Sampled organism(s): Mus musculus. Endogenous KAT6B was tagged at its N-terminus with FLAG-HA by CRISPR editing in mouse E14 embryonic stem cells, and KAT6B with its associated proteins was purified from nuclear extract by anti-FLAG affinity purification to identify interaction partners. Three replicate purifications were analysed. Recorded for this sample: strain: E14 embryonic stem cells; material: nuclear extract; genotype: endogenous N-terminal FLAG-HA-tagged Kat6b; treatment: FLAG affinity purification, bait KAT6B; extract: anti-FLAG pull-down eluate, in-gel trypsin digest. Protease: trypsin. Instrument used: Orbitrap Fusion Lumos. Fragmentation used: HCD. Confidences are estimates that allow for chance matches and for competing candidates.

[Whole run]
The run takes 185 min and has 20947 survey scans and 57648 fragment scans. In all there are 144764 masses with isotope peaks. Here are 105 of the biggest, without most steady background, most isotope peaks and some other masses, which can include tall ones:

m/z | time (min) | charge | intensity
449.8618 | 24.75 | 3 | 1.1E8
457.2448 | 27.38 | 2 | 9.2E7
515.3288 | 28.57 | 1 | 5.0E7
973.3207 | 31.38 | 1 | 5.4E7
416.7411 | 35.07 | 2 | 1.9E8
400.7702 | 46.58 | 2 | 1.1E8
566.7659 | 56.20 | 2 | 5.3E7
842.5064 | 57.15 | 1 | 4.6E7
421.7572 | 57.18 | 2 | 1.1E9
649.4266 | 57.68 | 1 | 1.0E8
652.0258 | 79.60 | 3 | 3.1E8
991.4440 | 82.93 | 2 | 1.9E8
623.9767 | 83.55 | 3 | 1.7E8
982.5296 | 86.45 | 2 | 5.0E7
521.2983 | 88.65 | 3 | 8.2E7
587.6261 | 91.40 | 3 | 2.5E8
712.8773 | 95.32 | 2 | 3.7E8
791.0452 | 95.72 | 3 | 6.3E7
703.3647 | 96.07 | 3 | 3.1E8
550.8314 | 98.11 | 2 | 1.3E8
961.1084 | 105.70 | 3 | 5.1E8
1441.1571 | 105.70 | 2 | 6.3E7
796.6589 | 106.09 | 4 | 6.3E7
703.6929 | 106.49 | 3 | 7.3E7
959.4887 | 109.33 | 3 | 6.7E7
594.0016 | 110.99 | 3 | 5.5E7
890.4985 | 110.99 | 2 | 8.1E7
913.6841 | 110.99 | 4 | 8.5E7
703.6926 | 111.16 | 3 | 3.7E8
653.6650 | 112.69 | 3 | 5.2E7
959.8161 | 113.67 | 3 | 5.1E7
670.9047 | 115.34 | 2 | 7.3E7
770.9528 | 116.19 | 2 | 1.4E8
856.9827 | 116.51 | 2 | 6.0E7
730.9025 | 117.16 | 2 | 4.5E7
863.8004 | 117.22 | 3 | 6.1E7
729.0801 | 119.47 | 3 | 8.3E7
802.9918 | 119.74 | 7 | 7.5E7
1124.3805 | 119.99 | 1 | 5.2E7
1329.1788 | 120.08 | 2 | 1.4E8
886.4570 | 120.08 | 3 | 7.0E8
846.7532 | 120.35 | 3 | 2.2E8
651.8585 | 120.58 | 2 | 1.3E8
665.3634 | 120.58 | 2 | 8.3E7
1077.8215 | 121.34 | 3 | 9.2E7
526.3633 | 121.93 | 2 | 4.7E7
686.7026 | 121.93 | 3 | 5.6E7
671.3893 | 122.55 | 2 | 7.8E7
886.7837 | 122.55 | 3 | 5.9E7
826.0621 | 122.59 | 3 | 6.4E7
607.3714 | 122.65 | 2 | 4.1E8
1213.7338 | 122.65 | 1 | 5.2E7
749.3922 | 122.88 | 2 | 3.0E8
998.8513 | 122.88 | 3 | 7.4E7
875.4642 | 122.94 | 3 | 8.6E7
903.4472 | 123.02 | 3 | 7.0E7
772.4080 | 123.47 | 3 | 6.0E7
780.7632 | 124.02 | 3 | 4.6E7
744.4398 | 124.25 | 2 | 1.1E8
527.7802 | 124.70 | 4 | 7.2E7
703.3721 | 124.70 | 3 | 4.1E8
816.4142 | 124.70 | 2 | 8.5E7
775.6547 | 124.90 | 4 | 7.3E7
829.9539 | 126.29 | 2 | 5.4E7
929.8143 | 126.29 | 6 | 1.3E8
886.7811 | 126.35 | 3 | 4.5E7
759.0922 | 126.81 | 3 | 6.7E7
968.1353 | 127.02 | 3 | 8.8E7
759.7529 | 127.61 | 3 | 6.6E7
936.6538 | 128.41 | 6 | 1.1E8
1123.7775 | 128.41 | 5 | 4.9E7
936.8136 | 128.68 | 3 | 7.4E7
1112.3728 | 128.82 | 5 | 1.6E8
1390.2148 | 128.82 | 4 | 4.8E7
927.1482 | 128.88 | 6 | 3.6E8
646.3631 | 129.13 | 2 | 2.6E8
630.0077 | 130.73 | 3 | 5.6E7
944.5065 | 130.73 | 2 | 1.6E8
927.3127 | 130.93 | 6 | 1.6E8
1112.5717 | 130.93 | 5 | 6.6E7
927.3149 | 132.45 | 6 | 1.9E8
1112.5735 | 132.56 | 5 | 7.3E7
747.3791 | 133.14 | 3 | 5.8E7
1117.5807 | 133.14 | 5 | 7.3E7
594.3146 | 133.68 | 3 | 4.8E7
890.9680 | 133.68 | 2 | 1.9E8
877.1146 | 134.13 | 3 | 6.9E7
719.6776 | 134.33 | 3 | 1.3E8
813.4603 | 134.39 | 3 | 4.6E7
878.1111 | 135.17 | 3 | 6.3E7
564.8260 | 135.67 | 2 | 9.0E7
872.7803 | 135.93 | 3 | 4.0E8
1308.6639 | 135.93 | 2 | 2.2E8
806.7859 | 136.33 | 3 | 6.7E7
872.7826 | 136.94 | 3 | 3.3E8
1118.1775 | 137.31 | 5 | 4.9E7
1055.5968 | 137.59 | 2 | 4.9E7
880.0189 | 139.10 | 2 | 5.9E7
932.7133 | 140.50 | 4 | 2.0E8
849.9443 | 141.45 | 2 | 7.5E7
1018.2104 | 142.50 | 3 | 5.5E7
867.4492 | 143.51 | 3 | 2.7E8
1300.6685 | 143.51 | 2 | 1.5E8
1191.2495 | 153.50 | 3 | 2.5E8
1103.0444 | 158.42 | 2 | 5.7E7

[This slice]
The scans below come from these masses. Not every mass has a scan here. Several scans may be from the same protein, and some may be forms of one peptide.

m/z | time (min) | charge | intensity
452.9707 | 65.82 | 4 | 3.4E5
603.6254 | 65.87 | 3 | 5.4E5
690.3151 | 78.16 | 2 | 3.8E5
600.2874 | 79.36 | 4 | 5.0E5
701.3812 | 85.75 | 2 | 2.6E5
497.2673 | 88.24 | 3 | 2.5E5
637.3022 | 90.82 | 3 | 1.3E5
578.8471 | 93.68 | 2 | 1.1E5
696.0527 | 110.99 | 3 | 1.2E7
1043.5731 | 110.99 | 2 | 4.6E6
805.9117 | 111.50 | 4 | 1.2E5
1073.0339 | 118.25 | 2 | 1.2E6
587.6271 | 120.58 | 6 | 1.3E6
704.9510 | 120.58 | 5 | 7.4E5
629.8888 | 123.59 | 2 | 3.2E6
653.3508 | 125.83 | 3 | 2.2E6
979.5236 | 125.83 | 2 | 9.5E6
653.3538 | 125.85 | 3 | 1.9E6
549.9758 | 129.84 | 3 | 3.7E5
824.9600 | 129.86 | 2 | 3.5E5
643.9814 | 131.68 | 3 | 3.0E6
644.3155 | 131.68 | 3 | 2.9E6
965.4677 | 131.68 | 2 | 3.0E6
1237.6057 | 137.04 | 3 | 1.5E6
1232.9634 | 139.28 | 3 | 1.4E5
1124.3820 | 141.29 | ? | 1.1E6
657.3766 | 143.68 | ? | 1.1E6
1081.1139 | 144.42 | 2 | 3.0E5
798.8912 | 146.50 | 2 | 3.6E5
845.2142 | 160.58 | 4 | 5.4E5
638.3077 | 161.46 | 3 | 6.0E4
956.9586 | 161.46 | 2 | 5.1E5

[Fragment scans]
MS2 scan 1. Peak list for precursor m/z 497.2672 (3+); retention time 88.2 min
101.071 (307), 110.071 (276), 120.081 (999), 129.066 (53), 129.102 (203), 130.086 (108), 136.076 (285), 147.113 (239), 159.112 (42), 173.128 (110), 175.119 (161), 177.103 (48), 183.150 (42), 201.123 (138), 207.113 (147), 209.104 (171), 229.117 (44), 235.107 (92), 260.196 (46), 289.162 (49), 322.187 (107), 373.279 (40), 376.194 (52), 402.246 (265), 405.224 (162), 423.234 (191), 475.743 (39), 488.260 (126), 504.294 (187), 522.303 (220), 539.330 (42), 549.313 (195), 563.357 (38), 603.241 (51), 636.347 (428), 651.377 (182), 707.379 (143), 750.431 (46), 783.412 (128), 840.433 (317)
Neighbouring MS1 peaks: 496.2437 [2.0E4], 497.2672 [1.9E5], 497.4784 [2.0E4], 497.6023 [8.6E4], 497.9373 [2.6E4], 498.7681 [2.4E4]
Top hit: HALTVQGFSFLNR, probability 99%
Identified fragments: imm. Q at 101.071, imm. H at 110.071, imm. F at 120.081, int TV-CO at 173.128, y1+ at 175.119, int TV at 201.123, int FS-CO at 207.113, b2+ at 209.104, int FS at 235.107, y2+ at 289.162, b3+ at 322.187, y3+ at 402.246, b4-H2O+ at 405.224, b4+ at 423.234, y8-H2O++ at 475.743, b5-H2O+ at 504.294, b5+ at 522.303, y4+ at 549.313, y5+ at 636.347, b7+ at 707.379, y6+ at 783.412, y7+ at 840.433

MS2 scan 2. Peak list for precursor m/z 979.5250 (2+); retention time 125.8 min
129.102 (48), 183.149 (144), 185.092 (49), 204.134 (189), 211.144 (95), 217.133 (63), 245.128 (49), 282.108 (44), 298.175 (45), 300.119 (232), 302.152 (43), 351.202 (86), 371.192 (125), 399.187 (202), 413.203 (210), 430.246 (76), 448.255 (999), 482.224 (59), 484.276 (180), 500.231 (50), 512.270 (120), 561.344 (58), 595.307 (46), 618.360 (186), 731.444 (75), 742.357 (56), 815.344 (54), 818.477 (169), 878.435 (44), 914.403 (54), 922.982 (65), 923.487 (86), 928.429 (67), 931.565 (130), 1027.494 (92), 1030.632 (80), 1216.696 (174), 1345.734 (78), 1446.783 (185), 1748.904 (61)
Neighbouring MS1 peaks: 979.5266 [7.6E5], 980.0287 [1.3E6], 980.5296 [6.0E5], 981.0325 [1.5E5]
Top hit: LPSDVTEGEVISLGLPFGK, probability 99%
Identified fragments: y1-H2O+ at 129.102, a2+ at 183.149, int PS at 185.092, y2+ at 204.134, b2+ at 211.144, int PF-CO at 217.133, int PF at 245.128, int PSD-H2O at 282.108, b3+ at 298.175, int PSD at 300.119, int PFG at 302.152, y3+ at 351.202, int PSDV at 399.187, b4+ at 413.203, y4-H2O+ at 430.246, y4+ at 448.255, a5+ at 484.276, int PSDVT at 500.231, b5+ at 512.270, y5+ at 561.344, b6-H2O+ at 595.307, y6+ at 618.360, y7+ at 731.444, b7+ at 742.357, y8+ at 818.477, y18++ at 922.982, y18++ M+1 at 923.487, b9+ at 928.429, y9+ at 931.565, b10+ at 1027.494, y10+ at 1030.632, y12+ at 1216.696, y13+ at 1345.734, y14+ at 1446.783

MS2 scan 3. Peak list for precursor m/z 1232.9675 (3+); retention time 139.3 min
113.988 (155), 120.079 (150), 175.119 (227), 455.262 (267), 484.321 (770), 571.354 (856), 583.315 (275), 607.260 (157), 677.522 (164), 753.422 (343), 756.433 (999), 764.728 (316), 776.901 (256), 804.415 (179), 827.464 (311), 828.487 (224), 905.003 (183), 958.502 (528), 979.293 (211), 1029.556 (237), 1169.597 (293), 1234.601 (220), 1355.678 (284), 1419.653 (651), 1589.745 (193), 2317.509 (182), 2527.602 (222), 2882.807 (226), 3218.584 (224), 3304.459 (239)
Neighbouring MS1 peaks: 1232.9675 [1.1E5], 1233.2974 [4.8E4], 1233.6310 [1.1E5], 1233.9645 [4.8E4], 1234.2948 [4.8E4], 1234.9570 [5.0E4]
Top hit: AQAALQAVNSVQSGNLALAASAAAVDAGM(ox)AMAGQSPVLR, probability 90%
Identified fragments: y1+ at 175.119, b5+ at 455.262, y4+ at 484.321, y5+ at 571.354, b6+ at 583.315, b8+ at 753.422, y7+ at 756.433, y8+ at 827.464, y9+ at 958.502, y10+ at 1029.556, y12-CH4SO+ at 1169.597, y14+ at 1419.653

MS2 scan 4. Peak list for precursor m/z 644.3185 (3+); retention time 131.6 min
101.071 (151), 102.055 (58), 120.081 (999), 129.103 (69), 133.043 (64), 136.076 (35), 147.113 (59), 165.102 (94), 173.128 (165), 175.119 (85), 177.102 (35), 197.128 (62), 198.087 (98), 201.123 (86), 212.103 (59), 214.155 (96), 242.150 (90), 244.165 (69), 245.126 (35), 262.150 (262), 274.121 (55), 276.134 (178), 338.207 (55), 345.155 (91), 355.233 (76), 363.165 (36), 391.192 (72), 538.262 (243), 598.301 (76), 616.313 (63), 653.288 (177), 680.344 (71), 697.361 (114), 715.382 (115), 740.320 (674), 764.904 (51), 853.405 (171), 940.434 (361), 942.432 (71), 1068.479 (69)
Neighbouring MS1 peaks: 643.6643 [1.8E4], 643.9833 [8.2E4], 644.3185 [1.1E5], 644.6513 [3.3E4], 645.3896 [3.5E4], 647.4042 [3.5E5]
Top hit: QLLC(cam)TVFQSLSDFESR isolated at M+1, probability 99%
Identified fragments: a1+ at 101.071, imm. E at 102.055, imm. F at 120.081, imm. C(cam) at 133.043, int TV-CO at 173.128, y1+ at 175.119, int TV at 201.123, a2+ at 214.155, b2+ at 242.150, y2-NH3+ at 245.126, y2+ at 262.150, int LC(cam) at 274.121, int FQ at 276.134, b3-NH3+ at 338.207, int FQS-H2O at 345.155, b3+ at 355.233, int FQS at 363.165, y3+ at 391.192, y4+ at 538.262, b5-H2O+ at 598.301, b5+ at 616.313, y5+ at 653.288, b6+ at 715.382, y6+ at 740.320, y7+ at 853.405, y8+ at 940.434

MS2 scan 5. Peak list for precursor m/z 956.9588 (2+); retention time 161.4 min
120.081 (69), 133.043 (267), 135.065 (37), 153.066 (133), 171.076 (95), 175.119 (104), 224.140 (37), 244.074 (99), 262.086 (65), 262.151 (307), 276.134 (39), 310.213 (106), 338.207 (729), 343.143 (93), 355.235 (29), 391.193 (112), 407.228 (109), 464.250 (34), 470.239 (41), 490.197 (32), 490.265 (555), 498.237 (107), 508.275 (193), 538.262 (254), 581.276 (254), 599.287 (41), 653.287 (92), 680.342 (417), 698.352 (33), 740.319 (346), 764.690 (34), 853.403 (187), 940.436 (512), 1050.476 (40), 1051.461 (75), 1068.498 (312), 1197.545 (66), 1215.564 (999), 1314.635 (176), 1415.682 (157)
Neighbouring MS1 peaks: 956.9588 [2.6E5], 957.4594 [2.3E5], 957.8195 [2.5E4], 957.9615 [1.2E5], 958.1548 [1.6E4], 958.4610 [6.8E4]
Top hit: (pyro)-QLLC(cam)TVFQSLSDFESR, probability 99%
Identified fragments: imm. F at 120.081, imm. C(cam) at 133.043, y1+ at 175.119, int C(cam)T-H2O at 244.074, int C(cam)T at 262.086, y2+ at 262.151, int FQ at 276.134, a3+ at 310.213, b3+ at 338.207, y3+ at 391.193, a4+ at 470.239, b4+ at 498.237, y4+ at 538.262, b5-H2O+ at 581.276, b5+ at 599.287, y5+ at 653.287, b6-H2O+ at 680.342, b6+ at 698.352, y6+ at 740.319, y7+ at 853.403, y8+ at 940.436, y9-H2O+ at 1050.476, y9-NH3+ at 1051.461, y9+ at 1068.498, y10-H2O+ at 1197.545, y10+ at 1215.564, y11+ at 1314.635, y12+ at 1415.682

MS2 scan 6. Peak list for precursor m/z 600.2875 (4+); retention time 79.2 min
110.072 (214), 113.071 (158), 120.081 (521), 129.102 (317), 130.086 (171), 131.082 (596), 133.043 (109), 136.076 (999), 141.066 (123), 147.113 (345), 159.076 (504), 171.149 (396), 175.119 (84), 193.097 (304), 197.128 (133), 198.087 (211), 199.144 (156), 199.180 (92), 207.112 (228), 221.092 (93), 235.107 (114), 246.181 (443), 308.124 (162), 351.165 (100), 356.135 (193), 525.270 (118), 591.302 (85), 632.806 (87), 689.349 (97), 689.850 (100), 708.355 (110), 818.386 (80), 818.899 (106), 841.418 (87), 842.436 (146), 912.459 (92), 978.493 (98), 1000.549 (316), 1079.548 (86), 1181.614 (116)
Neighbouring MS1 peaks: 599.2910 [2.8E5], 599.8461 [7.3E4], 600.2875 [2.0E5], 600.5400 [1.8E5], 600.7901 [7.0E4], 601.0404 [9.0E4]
Top hit: NPDNHALC(cam)VLNGHNAFVSGSFK, probability 90%
Identified fragments: imm. H at 110.072, imm. F at 120.081, y1-H2O+ at 129.102, y1-NH3+ at 130.086, imm. C(cam) at 133.043, y1+ at 147.113, y5+ at 525.270, y12++ at 632.806, y13++ at 689.349, y13++ M+1 at 689.850, y15++ at 818.899, y8+ at 842.436

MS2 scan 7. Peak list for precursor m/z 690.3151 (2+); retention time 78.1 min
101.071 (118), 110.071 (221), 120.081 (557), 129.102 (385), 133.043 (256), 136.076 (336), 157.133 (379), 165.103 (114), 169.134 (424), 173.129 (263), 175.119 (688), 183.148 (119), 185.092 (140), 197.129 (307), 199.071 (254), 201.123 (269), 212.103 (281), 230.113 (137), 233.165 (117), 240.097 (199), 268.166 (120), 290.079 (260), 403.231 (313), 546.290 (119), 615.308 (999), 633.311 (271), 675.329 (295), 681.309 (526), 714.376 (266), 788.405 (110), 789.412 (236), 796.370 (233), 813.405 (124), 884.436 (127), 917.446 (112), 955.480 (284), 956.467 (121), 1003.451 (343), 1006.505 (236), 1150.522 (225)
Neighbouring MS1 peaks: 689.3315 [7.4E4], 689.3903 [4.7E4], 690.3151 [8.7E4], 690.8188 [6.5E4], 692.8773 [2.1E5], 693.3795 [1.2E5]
Top hit: QTFC(cam)EVPDLDR, probability 99%
Identified fragments: a1+ at 101.071, imm. F at 120.081, imm. C(cam) at 133.043, int VP-CO at 169.134, y1+ at 175.119, int VP at 197.129, b2-H2O+ at 212.103, b2+ at 230.113, int C(cam)E at 290.079, y3+ at 403.231, y5+ at 615.308, p-H2O++ at 681.309, y6+ at 714.376, y8+ at 1003.451, y9+ at 1150.522

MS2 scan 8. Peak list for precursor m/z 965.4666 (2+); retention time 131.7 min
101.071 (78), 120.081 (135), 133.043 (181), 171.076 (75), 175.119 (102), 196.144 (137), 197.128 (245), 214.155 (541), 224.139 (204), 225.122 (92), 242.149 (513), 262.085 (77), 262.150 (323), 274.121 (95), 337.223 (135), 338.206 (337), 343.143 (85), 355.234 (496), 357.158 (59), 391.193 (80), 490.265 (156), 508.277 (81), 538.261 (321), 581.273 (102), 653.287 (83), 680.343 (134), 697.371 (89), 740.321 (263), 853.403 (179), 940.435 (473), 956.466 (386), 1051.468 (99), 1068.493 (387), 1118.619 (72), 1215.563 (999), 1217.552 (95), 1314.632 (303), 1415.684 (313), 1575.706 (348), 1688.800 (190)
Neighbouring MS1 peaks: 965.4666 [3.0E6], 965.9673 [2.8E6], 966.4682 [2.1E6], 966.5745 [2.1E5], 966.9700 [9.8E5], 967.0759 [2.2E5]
Relative to scan 5, this peptide measures about 17.02 Da heavier. Recurring here: that scan's y5+, y6+, y7+, y8+, y9+, y10+, y11+ and y12+.
Top hit: QLLC(cam)TVFQSLSDFESR, probability 99%
Identified fragments: a1+ at 101.071, imm. F at 120.081, imm. C(cam) at 133.043, y1+ at 175.119, a2+ at 214.155, b2-H2O+ at 224.139, b2-NH3+ at 225.122, b2+ at 242.149, int C(cam)T at 262.085, y2+ at 262.150, int LC(cam) at 274.121, b3-H2O+ at 337.223, b3-NH3+ at 338.206, b3+ at 355.234, y3+ at 391.193, y4+ at 538.261, y5+ at 653.287, b6-H2O+ at 697.371, y6+ at 740.321, y7+ at 853.403, y8+ at 940.435, p-H2O++ at 956.466, y9-NH3+ at 1051.468, y9+ at 1068.493, y10+ at 1215.563, y11+ at 1314.632, y12+ at 1415.684, y13+ at 1575.706, y14+ at 1688.800

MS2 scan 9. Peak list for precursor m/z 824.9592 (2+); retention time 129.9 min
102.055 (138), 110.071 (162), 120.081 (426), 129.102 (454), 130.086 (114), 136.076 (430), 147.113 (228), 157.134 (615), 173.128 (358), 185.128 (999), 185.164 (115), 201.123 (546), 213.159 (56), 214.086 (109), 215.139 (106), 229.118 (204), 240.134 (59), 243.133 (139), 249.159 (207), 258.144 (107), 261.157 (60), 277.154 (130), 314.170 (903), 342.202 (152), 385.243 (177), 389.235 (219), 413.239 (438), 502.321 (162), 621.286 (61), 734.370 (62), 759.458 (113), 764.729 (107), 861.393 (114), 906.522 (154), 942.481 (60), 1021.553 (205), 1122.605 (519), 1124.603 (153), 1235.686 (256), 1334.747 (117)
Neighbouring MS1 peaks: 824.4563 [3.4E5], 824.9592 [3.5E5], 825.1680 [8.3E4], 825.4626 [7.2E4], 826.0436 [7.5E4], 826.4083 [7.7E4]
Top hit: ALEVITDFSGIILEK isolated at M+1, probability 99%
Identified fragments: imm. E at 102.055, imm. F at 120.081, y1-H2O+ at 129.102, y1-NH3+ at 130.086, y1+ at 147.113, a2+ at 157.134, b2+ at 185.128, int VI-CO at 185.164, int EV-CO at 201.123, int VI at 213.159, int IT at 215.139, int EV at 229.118, int LE at 243.133, y2-H2O+ at 258.144, b3+ at 314.170, int LEV at 342.202, a4+ at 385.243, y3+ at 389.235, b4+ at 413.239, y4+ at 502.321, y7+ at 759.458, y8+ at 906.522, y9+ at 1021.553, y10+ at 1122.605, y11+ at 1235.686, y12+ at 1334.747

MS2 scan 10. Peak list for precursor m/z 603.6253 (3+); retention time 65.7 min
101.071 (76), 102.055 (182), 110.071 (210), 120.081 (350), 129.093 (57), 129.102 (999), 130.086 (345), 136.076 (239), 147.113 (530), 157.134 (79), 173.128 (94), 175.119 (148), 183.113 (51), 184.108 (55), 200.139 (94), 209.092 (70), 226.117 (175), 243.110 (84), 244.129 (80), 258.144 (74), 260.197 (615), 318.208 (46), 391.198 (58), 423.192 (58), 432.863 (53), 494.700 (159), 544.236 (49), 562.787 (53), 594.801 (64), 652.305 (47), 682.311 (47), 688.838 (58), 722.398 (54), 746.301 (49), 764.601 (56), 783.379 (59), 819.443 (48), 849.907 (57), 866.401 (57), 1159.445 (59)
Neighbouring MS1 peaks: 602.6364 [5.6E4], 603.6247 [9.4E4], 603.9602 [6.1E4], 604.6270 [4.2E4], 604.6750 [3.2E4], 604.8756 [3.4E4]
Top hit: DKFNEC(cam)GHVLYADIK, probability 99%
Identified fragments: imm. E at 102.055, imm. H at 110.071, imm. F at 120.081, y1-H2O+ at 129.102, y1-NH3+ at 130.086, imm. Y at 136.076, y1+ at 147.113, b2-H2O+ at 226.117, b2+ at 244.129, y2+ at 260.197, b3+ at 391.198, b8++ at 494.700, b9++ at 544.236, b11++ at 682.311, y6+ at 722.398, y13++ at 783.379

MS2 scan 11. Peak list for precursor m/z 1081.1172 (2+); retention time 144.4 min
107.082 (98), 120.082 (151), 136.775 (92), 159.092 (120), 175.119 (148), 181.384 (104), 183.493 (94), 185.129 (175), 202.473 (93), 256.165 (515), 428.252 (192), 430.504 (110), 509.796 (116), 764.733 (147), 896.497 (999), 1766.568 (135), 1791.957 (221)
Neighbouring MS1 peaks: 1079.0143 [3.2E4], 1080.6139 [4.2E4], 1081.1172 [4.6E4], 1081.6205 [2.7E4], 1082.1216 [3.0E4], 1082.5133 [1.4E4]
Top hit: ALALPPLVVEGIEVDQLDLR isolated at M+1, probability 60%
Identified fragments: y1+ at 175.119, b2+ at 185.129, b3+ at 256.165, y16++ at 896.497

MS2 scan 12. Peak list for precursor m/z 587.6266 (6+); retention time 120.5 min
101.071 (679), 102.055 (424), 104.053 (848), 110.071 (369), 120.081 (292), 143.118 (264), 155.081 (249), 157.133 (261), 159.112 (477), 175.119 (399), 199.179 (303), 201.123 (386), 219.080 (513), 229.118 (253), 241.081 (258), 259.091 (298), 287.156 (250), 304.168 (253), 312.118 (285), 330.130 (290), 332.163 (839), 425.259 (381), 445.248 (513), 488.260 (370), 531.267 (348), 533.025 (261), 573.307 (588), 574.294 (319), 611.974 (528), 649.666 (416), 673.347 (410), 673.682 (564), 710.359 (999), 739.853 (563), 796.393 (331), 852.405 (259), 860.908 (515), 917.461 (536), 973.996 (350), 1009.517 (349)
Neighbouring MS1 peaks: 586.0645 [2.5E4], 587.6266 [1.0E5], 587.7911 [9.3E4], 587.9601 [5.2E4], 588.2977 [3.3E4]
Top hit: M(ox)ALIQMGSVEEAVQALIELHNHDLGENHHLR, probability 90%
Identified fragments: imm. Q at 101.071, imm. E at 102.055, imm. M at 104.053, imm. H at 110.071, b2-CH4SO+ at 155.081, y1+ at 175.119, int VE-CO at 201.123, b2+ at 219.080, int VE at 229.118, int EE-H2O at 241.081, int EE at 259.091, a3+ at 304.168, int EEA-H2O at 312.118, int EEA at 330.130, b3+ at 332.163, y3+ at 425.259, b4+ at 445.248, y8++ at 488.260, y13+++ at 531.267, b5+ at 573.307, y15+++ at 611.974, y16+++ at 649.666, y17+++ at 673.347, y17+++ M+1 at 673.682, y12++ at 739.853, y13++ at 796.393, y14-NH3++ at 852.405, y14++ at 860.908, y15++ at 917.461, y16++ at 973.996, y17++ at 1009.517

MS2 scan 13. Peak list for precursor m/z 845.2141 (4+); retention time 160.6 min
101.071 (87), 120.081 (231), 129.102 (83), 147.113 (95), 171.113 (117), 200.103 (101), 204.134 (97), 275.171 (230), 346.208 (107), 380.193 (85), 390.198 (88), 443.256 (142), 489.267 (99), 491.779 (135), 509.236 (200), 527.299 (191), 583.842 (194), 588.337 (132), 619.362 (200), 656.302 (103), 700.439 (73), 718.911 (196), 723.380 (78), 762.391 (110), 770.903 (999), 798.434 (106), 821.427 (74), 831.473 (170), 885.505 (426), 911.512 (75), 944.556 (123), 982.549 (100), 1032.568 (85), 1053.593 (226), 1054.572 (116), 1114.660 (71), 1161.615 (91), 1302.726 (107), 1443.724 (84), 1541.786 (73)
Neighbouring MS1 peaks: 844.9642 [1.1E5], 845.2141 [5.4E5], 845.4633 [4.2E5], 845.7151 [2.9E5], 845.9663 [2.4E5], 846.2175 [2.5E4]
Top hit: LGLAEQSVLAALAQAVSLTPPGQEFPTVVVDAGK isolated at M+1, probability 99%
Identified fragments: imm. Q at 101.071, imm. F at 120.081, y1-H2O+ at 129.102, y1+ at 147.113, b2+ at 171.113, int AQ at 200.103, y2+ at 204.134, y3+ at 275.171, int PPGQ at 380.193, y4+ at 390.198, y9++ at 443.256, y5+ at 489.267, int PPGQE at 509.236, y6+ at 588.337, int PPGQEF at 656.302, y15-NH3++ at 762.391, y15++ at 770.903, b8+ at 798.434, y16++ at 821.427, y9+ at 885.505, b9+ at 911.512, b10+ at 982.549, y10+ at 1032.568, b11+ at 1053.593, y11+ at 1161.615

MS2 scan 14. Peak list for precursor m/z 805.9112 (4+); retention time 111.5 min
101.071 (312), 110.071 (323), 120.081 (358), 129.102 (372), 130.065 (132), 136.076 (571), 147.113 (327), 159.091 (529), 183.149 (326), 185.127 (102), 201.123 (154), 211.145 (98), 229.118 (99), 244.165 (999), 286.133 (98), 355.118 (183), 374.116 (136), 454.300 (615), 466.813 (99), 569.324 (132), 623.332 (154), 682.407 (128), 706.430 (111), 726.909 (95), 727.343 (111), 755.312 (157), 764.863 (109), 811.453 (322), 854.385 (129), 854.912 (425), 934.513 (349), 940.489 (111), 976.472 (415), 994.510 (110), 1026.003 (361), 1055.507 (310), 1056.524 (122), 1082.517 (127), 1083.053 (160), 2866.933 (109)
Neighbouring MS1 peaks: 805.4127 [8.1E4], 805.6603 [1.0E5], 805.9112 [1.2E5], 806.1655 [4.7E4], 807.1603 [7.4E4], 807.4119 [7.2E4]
Top hit: C(cam)GHLTADVQVFPRPEPFVIDEEIDPIPK isolated at M+2, probability 90%
Identified fragments: imm. Q at 101.071, imm. H at 110.071, imm. F at 120.081, y1-H2O+ at 129.102, y1+ at 147.113, int PI-CO at 183.149, int ID-CO at 201.123, int PI at 211.145, int ID at 229.118, y2+ at 244.165, b3+ at 355.118, int DEE at 374.116, y4+ at 454.300, y5+ at 569.324, y6+ at 682.407, b7+ at 755.312, y7+ at 811.453, b8+ at 854.385, y8+ at 940.489, b17++ at 976.472, b18++ at 1026.003, y9+ at 1055.507

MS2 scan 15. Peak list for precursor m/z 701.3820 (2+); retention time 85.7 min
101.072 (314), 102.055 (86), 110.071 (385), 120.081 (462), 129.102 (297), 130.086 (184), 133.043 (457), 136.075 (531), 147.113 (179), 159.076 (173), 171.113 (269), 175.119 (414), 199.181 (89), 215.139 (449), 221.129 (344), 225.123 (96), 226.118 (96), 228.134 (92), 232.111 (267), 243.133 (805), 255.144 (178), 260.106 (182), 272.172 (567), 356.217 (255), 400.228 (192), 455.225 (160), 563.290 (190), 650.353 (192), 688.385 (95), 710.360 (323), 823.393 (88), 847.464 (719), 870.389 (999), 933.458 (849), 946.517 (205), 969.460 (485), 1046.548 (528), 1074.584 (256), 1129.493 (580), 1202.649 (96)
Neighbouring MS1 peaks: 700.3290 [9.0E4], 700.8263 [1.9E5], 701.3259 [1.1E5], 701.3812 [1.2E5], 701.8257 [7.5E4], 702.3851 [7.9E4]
Top hit: ELILGSETLSSPR, probability 90%
Identified fragments: a1+ at 102.055, y1+ at 175.119, a2+ at 215.139, b2-H2O+ at 225.123, b2+ at 243.133, y2-NH3+ at 255.144, y2+ at 272.172, b3+ at 356.217, y9+ at 933.458, y10+ at 1046.548
Looks chimeric with: TGIC(cam)VC(cam)FYQPR/2 at m/z 700.82, with b2+ at 159.076, y3+ at 400.228, y4+ at 563.290, y5+ at 710.360, y6+ at 870.389, y7+ at 969.460, y8+ at 1129.493

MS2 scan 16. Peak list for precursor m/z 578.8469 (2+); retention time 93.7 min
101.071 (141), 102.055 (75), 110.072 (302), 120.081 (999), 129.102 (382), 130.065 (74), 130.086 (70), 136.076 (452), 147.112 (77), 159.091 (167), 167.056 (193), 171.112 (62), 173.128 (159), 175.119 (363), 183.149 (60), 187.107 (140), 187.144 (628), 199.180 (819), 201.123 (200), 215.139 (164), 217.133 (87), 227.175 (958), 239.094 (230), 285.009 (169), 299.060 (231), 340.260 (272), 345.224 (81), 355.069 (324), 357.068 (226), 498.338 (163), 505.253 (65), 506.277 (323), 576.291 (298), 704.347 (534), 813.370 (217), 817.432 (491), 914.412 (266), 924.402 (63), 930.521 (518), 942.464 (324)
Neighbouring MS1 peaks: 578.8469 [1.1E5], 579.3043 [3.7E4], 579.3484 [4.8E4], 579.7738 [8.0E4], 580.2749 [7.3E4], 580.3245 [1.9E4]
Top hit: LLLLQAC(cam)GLR, probability 99%
Identified fragments: imm. Q at 101.071, y1+ at 175.119, a2+ at 199.180, b2+ at 227.175, b3+ at 340.260, y3+ at 345.224, y4+ at 505.253, y5+ at 576.291, y6+ at 704.347, y7+ at 817.432, y8+ at 930.521

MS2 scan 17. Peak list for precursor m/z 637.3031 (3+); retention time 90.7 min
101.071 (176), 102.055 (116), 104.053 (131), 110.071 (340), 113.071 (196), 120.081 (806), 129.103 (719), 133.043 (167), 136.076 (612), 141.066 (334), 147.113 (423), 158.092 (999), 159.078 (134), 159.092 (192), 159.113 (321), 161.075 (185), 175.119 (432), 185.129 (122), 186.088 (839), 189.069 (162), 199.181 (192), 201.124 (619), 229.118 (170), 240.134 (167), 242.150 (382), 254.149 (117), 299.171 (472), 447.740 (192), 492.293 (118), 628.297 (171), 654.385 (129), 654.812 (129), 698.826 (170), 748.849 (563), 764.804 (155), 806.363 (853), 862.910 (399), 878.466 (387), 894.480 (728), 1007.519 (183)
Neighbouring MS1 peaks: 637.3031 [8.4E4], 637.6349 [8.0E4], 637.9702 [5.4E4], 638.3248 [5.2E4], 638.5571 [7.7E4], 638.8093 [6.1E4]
Top hit: NAIDTSDWEEKELGFR, probability 99%
Identified fragments: imm. E at 102.055, imm. F at 120.081, a2+ at 158.092, imm. W at 159.092, y1+ at 175.119, int AI at 185.129, b2+ at 186.088, int ID-CO at 201.124, int ID at 229.118, b3+ at 299.171, y4+ at 492.293, y10++ at 654.812, y12++ at 748.849, y13++ at 806.363, y14++ at 862.910, y7+ at 878.466, y8+ at 1007.519

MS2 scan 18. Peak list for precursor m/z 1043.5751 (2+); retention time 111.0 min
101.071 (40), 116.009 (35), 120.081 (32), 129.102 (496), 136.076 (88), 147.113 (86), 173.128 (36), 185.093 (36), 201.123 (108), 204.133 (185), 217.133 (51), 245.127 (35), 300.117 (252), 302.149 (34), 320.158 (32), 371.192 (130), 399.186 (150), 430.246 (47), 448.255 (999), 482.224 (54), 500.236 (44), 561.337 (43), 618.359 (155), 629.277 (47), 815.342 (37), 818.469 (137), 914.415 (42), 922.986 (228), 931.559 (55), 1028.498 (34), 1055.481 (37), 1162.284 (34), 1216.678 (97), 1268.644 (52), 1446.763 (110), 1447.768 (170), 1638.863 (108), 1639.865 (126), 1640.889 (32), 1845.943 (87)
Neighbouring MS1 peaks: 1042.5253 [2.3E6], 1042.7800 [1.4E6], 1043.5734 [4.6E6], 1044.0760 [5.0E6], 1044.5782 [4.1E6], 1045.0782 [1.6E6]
Against scan 2, the neutral mass is about 128.10 Da heavier. The peaks in common include that scan's y4+, y5+, y6+, y8+, y9+, y12+, y14+ and y18++.
Top hit: KLPSDVTEGEVISLGLPFGK, probability 99%
Identified fragments: imm. F at 120.081, y1-H2O+ at 129.102, y1+ at 147.113, int VT-CO at 173.128, int PS at 185.093, int VT at 201.123, y2+ at 204.133, int PF-CO at 217.133, int PF at 245.127, int PSD at 300.117, int PFG at 302.149, int PSDV at 399.186, y4-H2O+ at 430.246, y4+ at 448.255, int PSDVT at 500.236, y5+ at 561.337, y6+ at 618.359, int PSDVTE at 629.277, y8+ at 818.469, y18++ at 922.986, y9+ at 931.559, y12+ at 1216.678, y14+ at 1446.763, y14+ M+1 at 1447.768, b16+ at 1638.863, b16+ M+1 at 1639.865

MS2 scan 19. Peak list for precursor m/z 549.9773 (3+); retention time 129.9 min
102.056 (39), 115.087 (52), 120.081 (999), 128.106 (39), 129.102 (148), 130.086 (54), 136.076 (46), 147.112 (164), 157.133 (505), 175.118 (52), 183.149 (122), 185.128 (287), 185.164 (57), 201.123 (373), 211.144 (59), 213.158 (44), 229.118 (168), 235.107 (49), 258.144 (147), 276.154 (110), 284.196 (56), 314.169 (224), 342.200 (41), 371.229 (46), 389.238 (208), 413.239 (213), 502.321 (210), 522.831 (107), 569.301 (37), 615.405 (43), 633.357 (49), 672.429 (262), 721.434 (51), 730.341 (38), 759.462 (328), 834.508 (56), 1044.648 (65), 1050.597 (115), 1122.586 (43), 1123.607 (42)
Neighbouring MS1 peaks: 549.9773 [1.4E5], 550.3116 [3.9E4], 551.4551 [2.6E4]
Top hit: ALEVITDFSGIILEK, probability 99%
Identified fragments: imm. E at 102.056, imm. F at 120.081, y1-H2O+ at 129.102, y1-NH3+ at 130.086, y1+ at 147.112, a2+ at 157.133, b2+ at 185.128, int VI-CO at 185.164, int EV-CO at 201.123, int VI at 213.158, int EV at 229.118, int FS at 235.107, y2-H2O+ at 258.144, y2+ at 276.154, int GII at 284.196, b3+ at 314.169, int LEV at 342.200, y3-H2O+ at 371.229, y3+ at 389.238, b4+ at 413.239, y4+ at 502.321, y5+ at 615.405, y6+ at 672.429, y7+ at 759.462, y10+ at 1122.586

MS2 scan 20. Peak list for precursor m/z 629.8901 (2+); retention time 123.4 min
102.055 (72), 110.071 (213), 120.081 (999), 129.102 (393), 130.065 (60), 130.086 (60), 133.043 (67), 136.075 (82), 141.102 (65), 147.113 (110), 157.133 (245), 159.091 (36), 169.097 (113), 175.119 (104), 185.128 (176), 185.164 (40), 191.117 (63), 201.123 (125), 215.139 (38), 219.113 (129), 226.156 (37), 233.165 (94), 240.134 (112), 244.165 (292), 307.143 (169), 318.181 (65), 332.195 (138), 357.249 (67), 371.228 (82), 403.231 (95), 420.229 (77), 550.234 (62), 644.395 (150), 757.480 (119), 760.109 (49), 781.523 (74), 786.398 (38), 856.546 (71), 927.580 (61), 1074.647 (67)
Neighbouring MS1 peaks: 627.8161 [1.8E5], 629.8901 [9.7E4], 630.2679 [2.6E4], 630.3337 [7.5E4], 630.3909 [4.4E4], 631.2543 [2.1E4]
Top hit: AIFAVLTSVLPK, probability 99%
Identified fragments: imm. F at 120.081, y1-H2O+ at 129.102, y1-NH3+ at 130.086, y1+ at 147.113, a2+ at 157.133, b2+ at 185.128, int FA-CO at 191.117, int LT at 215.139, int FA at 219.113, y2-H2O+ at 226.156, y2+ at 244.165, int FAV at 318.181, b3+ at 332.195, y3+ at 357.249, b4+ at 403.231, y6+ at 644.395, y7+ at 757.480, y8+ at 856.546, y9+ at 927.580, y10+ at 1074.647

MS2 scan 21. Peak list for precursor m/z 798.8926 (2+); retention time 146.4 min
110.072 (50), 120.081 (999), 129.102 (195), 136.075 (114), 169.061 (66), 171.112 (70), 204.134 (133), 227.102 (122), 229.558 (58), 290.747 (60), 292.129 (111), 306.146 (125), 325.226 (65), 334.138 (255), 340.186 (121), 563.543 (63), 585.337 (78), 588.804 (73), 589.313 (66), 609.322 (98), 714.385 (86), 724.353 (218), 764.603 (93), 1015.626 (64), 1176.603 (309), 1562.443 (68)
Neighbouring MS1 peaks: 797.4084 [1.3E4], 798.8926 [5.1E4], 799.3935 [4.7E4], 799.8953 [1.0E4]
Top hit: (ac)-SGFSPELIDYLEGK, probability 90%
Identified fragments: imm. F at 120.081, y1-H2O+ at 129.102, imm. Y at 136.075, b2-H2O+ at 169.061, y2+ at 204.134, int PE at 227.102, int GFS at 292.129, a3+ at 306.146, b3+ at 334.138, int PEL at 340.186, y10++ at 588.804, y5+ at 609.322, y6+ at 724.353, y10+ at 1176.603

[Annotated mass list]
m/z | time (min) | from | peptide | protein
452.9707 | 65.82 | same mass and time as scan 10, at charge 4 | DKFNEC(cam)GHVLYADIK | Hnrnpm
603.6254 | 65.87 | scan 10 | DKFNEC(cam)GHVLYADIK | Hnrnpm
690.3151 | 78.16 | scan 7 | QTFC(cam)EVPDLDR | Lig1
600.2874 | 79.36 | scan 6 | NPDNHALC(cam)VLNGHNAFVSGSFK | Gtf3c3
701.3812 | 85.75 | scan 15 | ELILGSETLSSPR | Acd
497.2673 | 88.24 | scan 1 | HALTVQGFSFLNR | Gtf3c3
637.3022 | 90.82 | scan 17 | NAIDTSDWEEKELGFR | Acd
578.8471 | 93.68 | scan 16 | LLLLQAC(cam)GLR | Acd
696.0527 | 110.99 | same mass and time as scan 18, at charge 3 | KLPSDVTEGEVISLGLPFGK | Ptbp1
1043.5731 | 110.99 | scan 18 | KLPSDVTEGEVISLGLPFGK | Ptbp1
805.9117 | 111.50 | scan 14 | C(cam)GHLTADVQVFPRPEPFVIDEEIDPIPK isolated at M+2 | Ints14
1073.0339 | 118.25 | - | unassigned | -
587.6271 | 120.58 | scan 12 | M(ox)ALIQMGSVEEAVQALIELHNHDLGENHHLR | Ptbp1
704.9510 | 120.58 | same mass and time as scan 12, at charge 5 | M(ox)ALIQMGSVEEAVQALIELHNHDLGENHHLR | Ptbp1
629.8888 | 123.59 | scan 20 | AIFAVLTSVLPK | Gtf3c3
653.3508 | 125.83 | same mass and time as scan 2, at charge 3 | LPSDVTEGEVISLGLPFGK | Ptbp1
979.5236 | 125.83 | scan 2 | LPSDVTEGEVISLGLPFGK | Ptbp1
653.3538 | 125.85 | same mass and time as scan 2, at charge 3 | LPSDVTEGEVISLGLPFGK | Ptbp1
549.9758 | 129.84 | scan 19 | ALEVITDFSGIILEK | Gtf3c3
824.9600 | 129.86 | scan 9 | ALEVITDFSGIILEK isolated at M+1 | Gtf3c3
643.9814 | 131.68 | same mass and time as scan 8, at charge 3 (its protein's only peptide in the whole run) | QLLC(cam)TVFQSLSDFESR | Utp20 (rests on one peptide)
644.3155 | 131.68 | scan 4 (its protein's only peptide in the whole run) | QLLC(cam)TVFQSLSDFESR isolated at M+1 | Utp20 (rests on one peptide)
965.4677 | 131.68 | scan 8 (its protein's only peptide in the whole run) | QLLC(cam)TVFQSLSDFESR | Utp20 (rests on one peptide)
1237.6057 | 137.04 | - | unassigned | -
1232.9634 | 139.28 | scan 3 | AQAALQAVNSVQSGNLALAASAAAVDAGM(ox)AMAGQSPVLR | Ptbp1
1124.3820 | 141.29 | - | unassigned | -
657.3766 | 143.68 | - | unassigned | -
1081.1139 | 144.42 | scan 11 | ALALPPLVVEGIEVDQLDLR isolated at M+1 (uncertain) | Gtf3c3, if the peptide is right
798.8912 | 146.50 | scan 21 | (ac)-SGFSPELIDYLEGK | Gtf3c3
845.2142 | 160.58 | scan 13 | LGLAEQSVLAALAQAVSLTPPGQEFPTVVVDAGK isolated at M+1 | Lig1
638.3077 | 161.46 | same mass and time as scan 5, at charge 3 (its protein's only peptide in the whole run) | (pyro)-QLLC(cam)TVFQSLSDFESR | Utp20 (rests on one peptide)
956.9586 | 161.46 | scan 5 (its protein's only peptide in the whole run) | (pyro)-QLLC(cam)TVFQSLSDFESR | Utp20 (rests on one peptide)

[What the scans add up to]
- Scans 1, 6, 9, 19, 20 and 21: 5 peptides of General transcription factor IIIC, polypeptide 3 (Gtf3c3, Q3TMP1). These scans cover residues 2-15, 341-355, 607-618, 725-746 and 786-798 of its 882 residues. Scan 11 may belong here too.
- Scans 2, 3, 12 and 18: 4 peptides of Polypyrimidine tract-binding protein 1 (Ptbp1, P17225). These scans cover residues 64-83, 146-184 and 517-547 of its 555 residues.
- Scans 7 and 13: 2 peptides of DNA ligase 1 (Lig1, P37913). These scans cover residues 450-483 and 503-513 of its 916 residues.
- Scans 15, 16 and 17: 3 peptides of Adrenocortical dysplasia protein (Acd, Q5EE38). These scans cover residues 15-27, 72-87 and 93-102 of its 416 residues.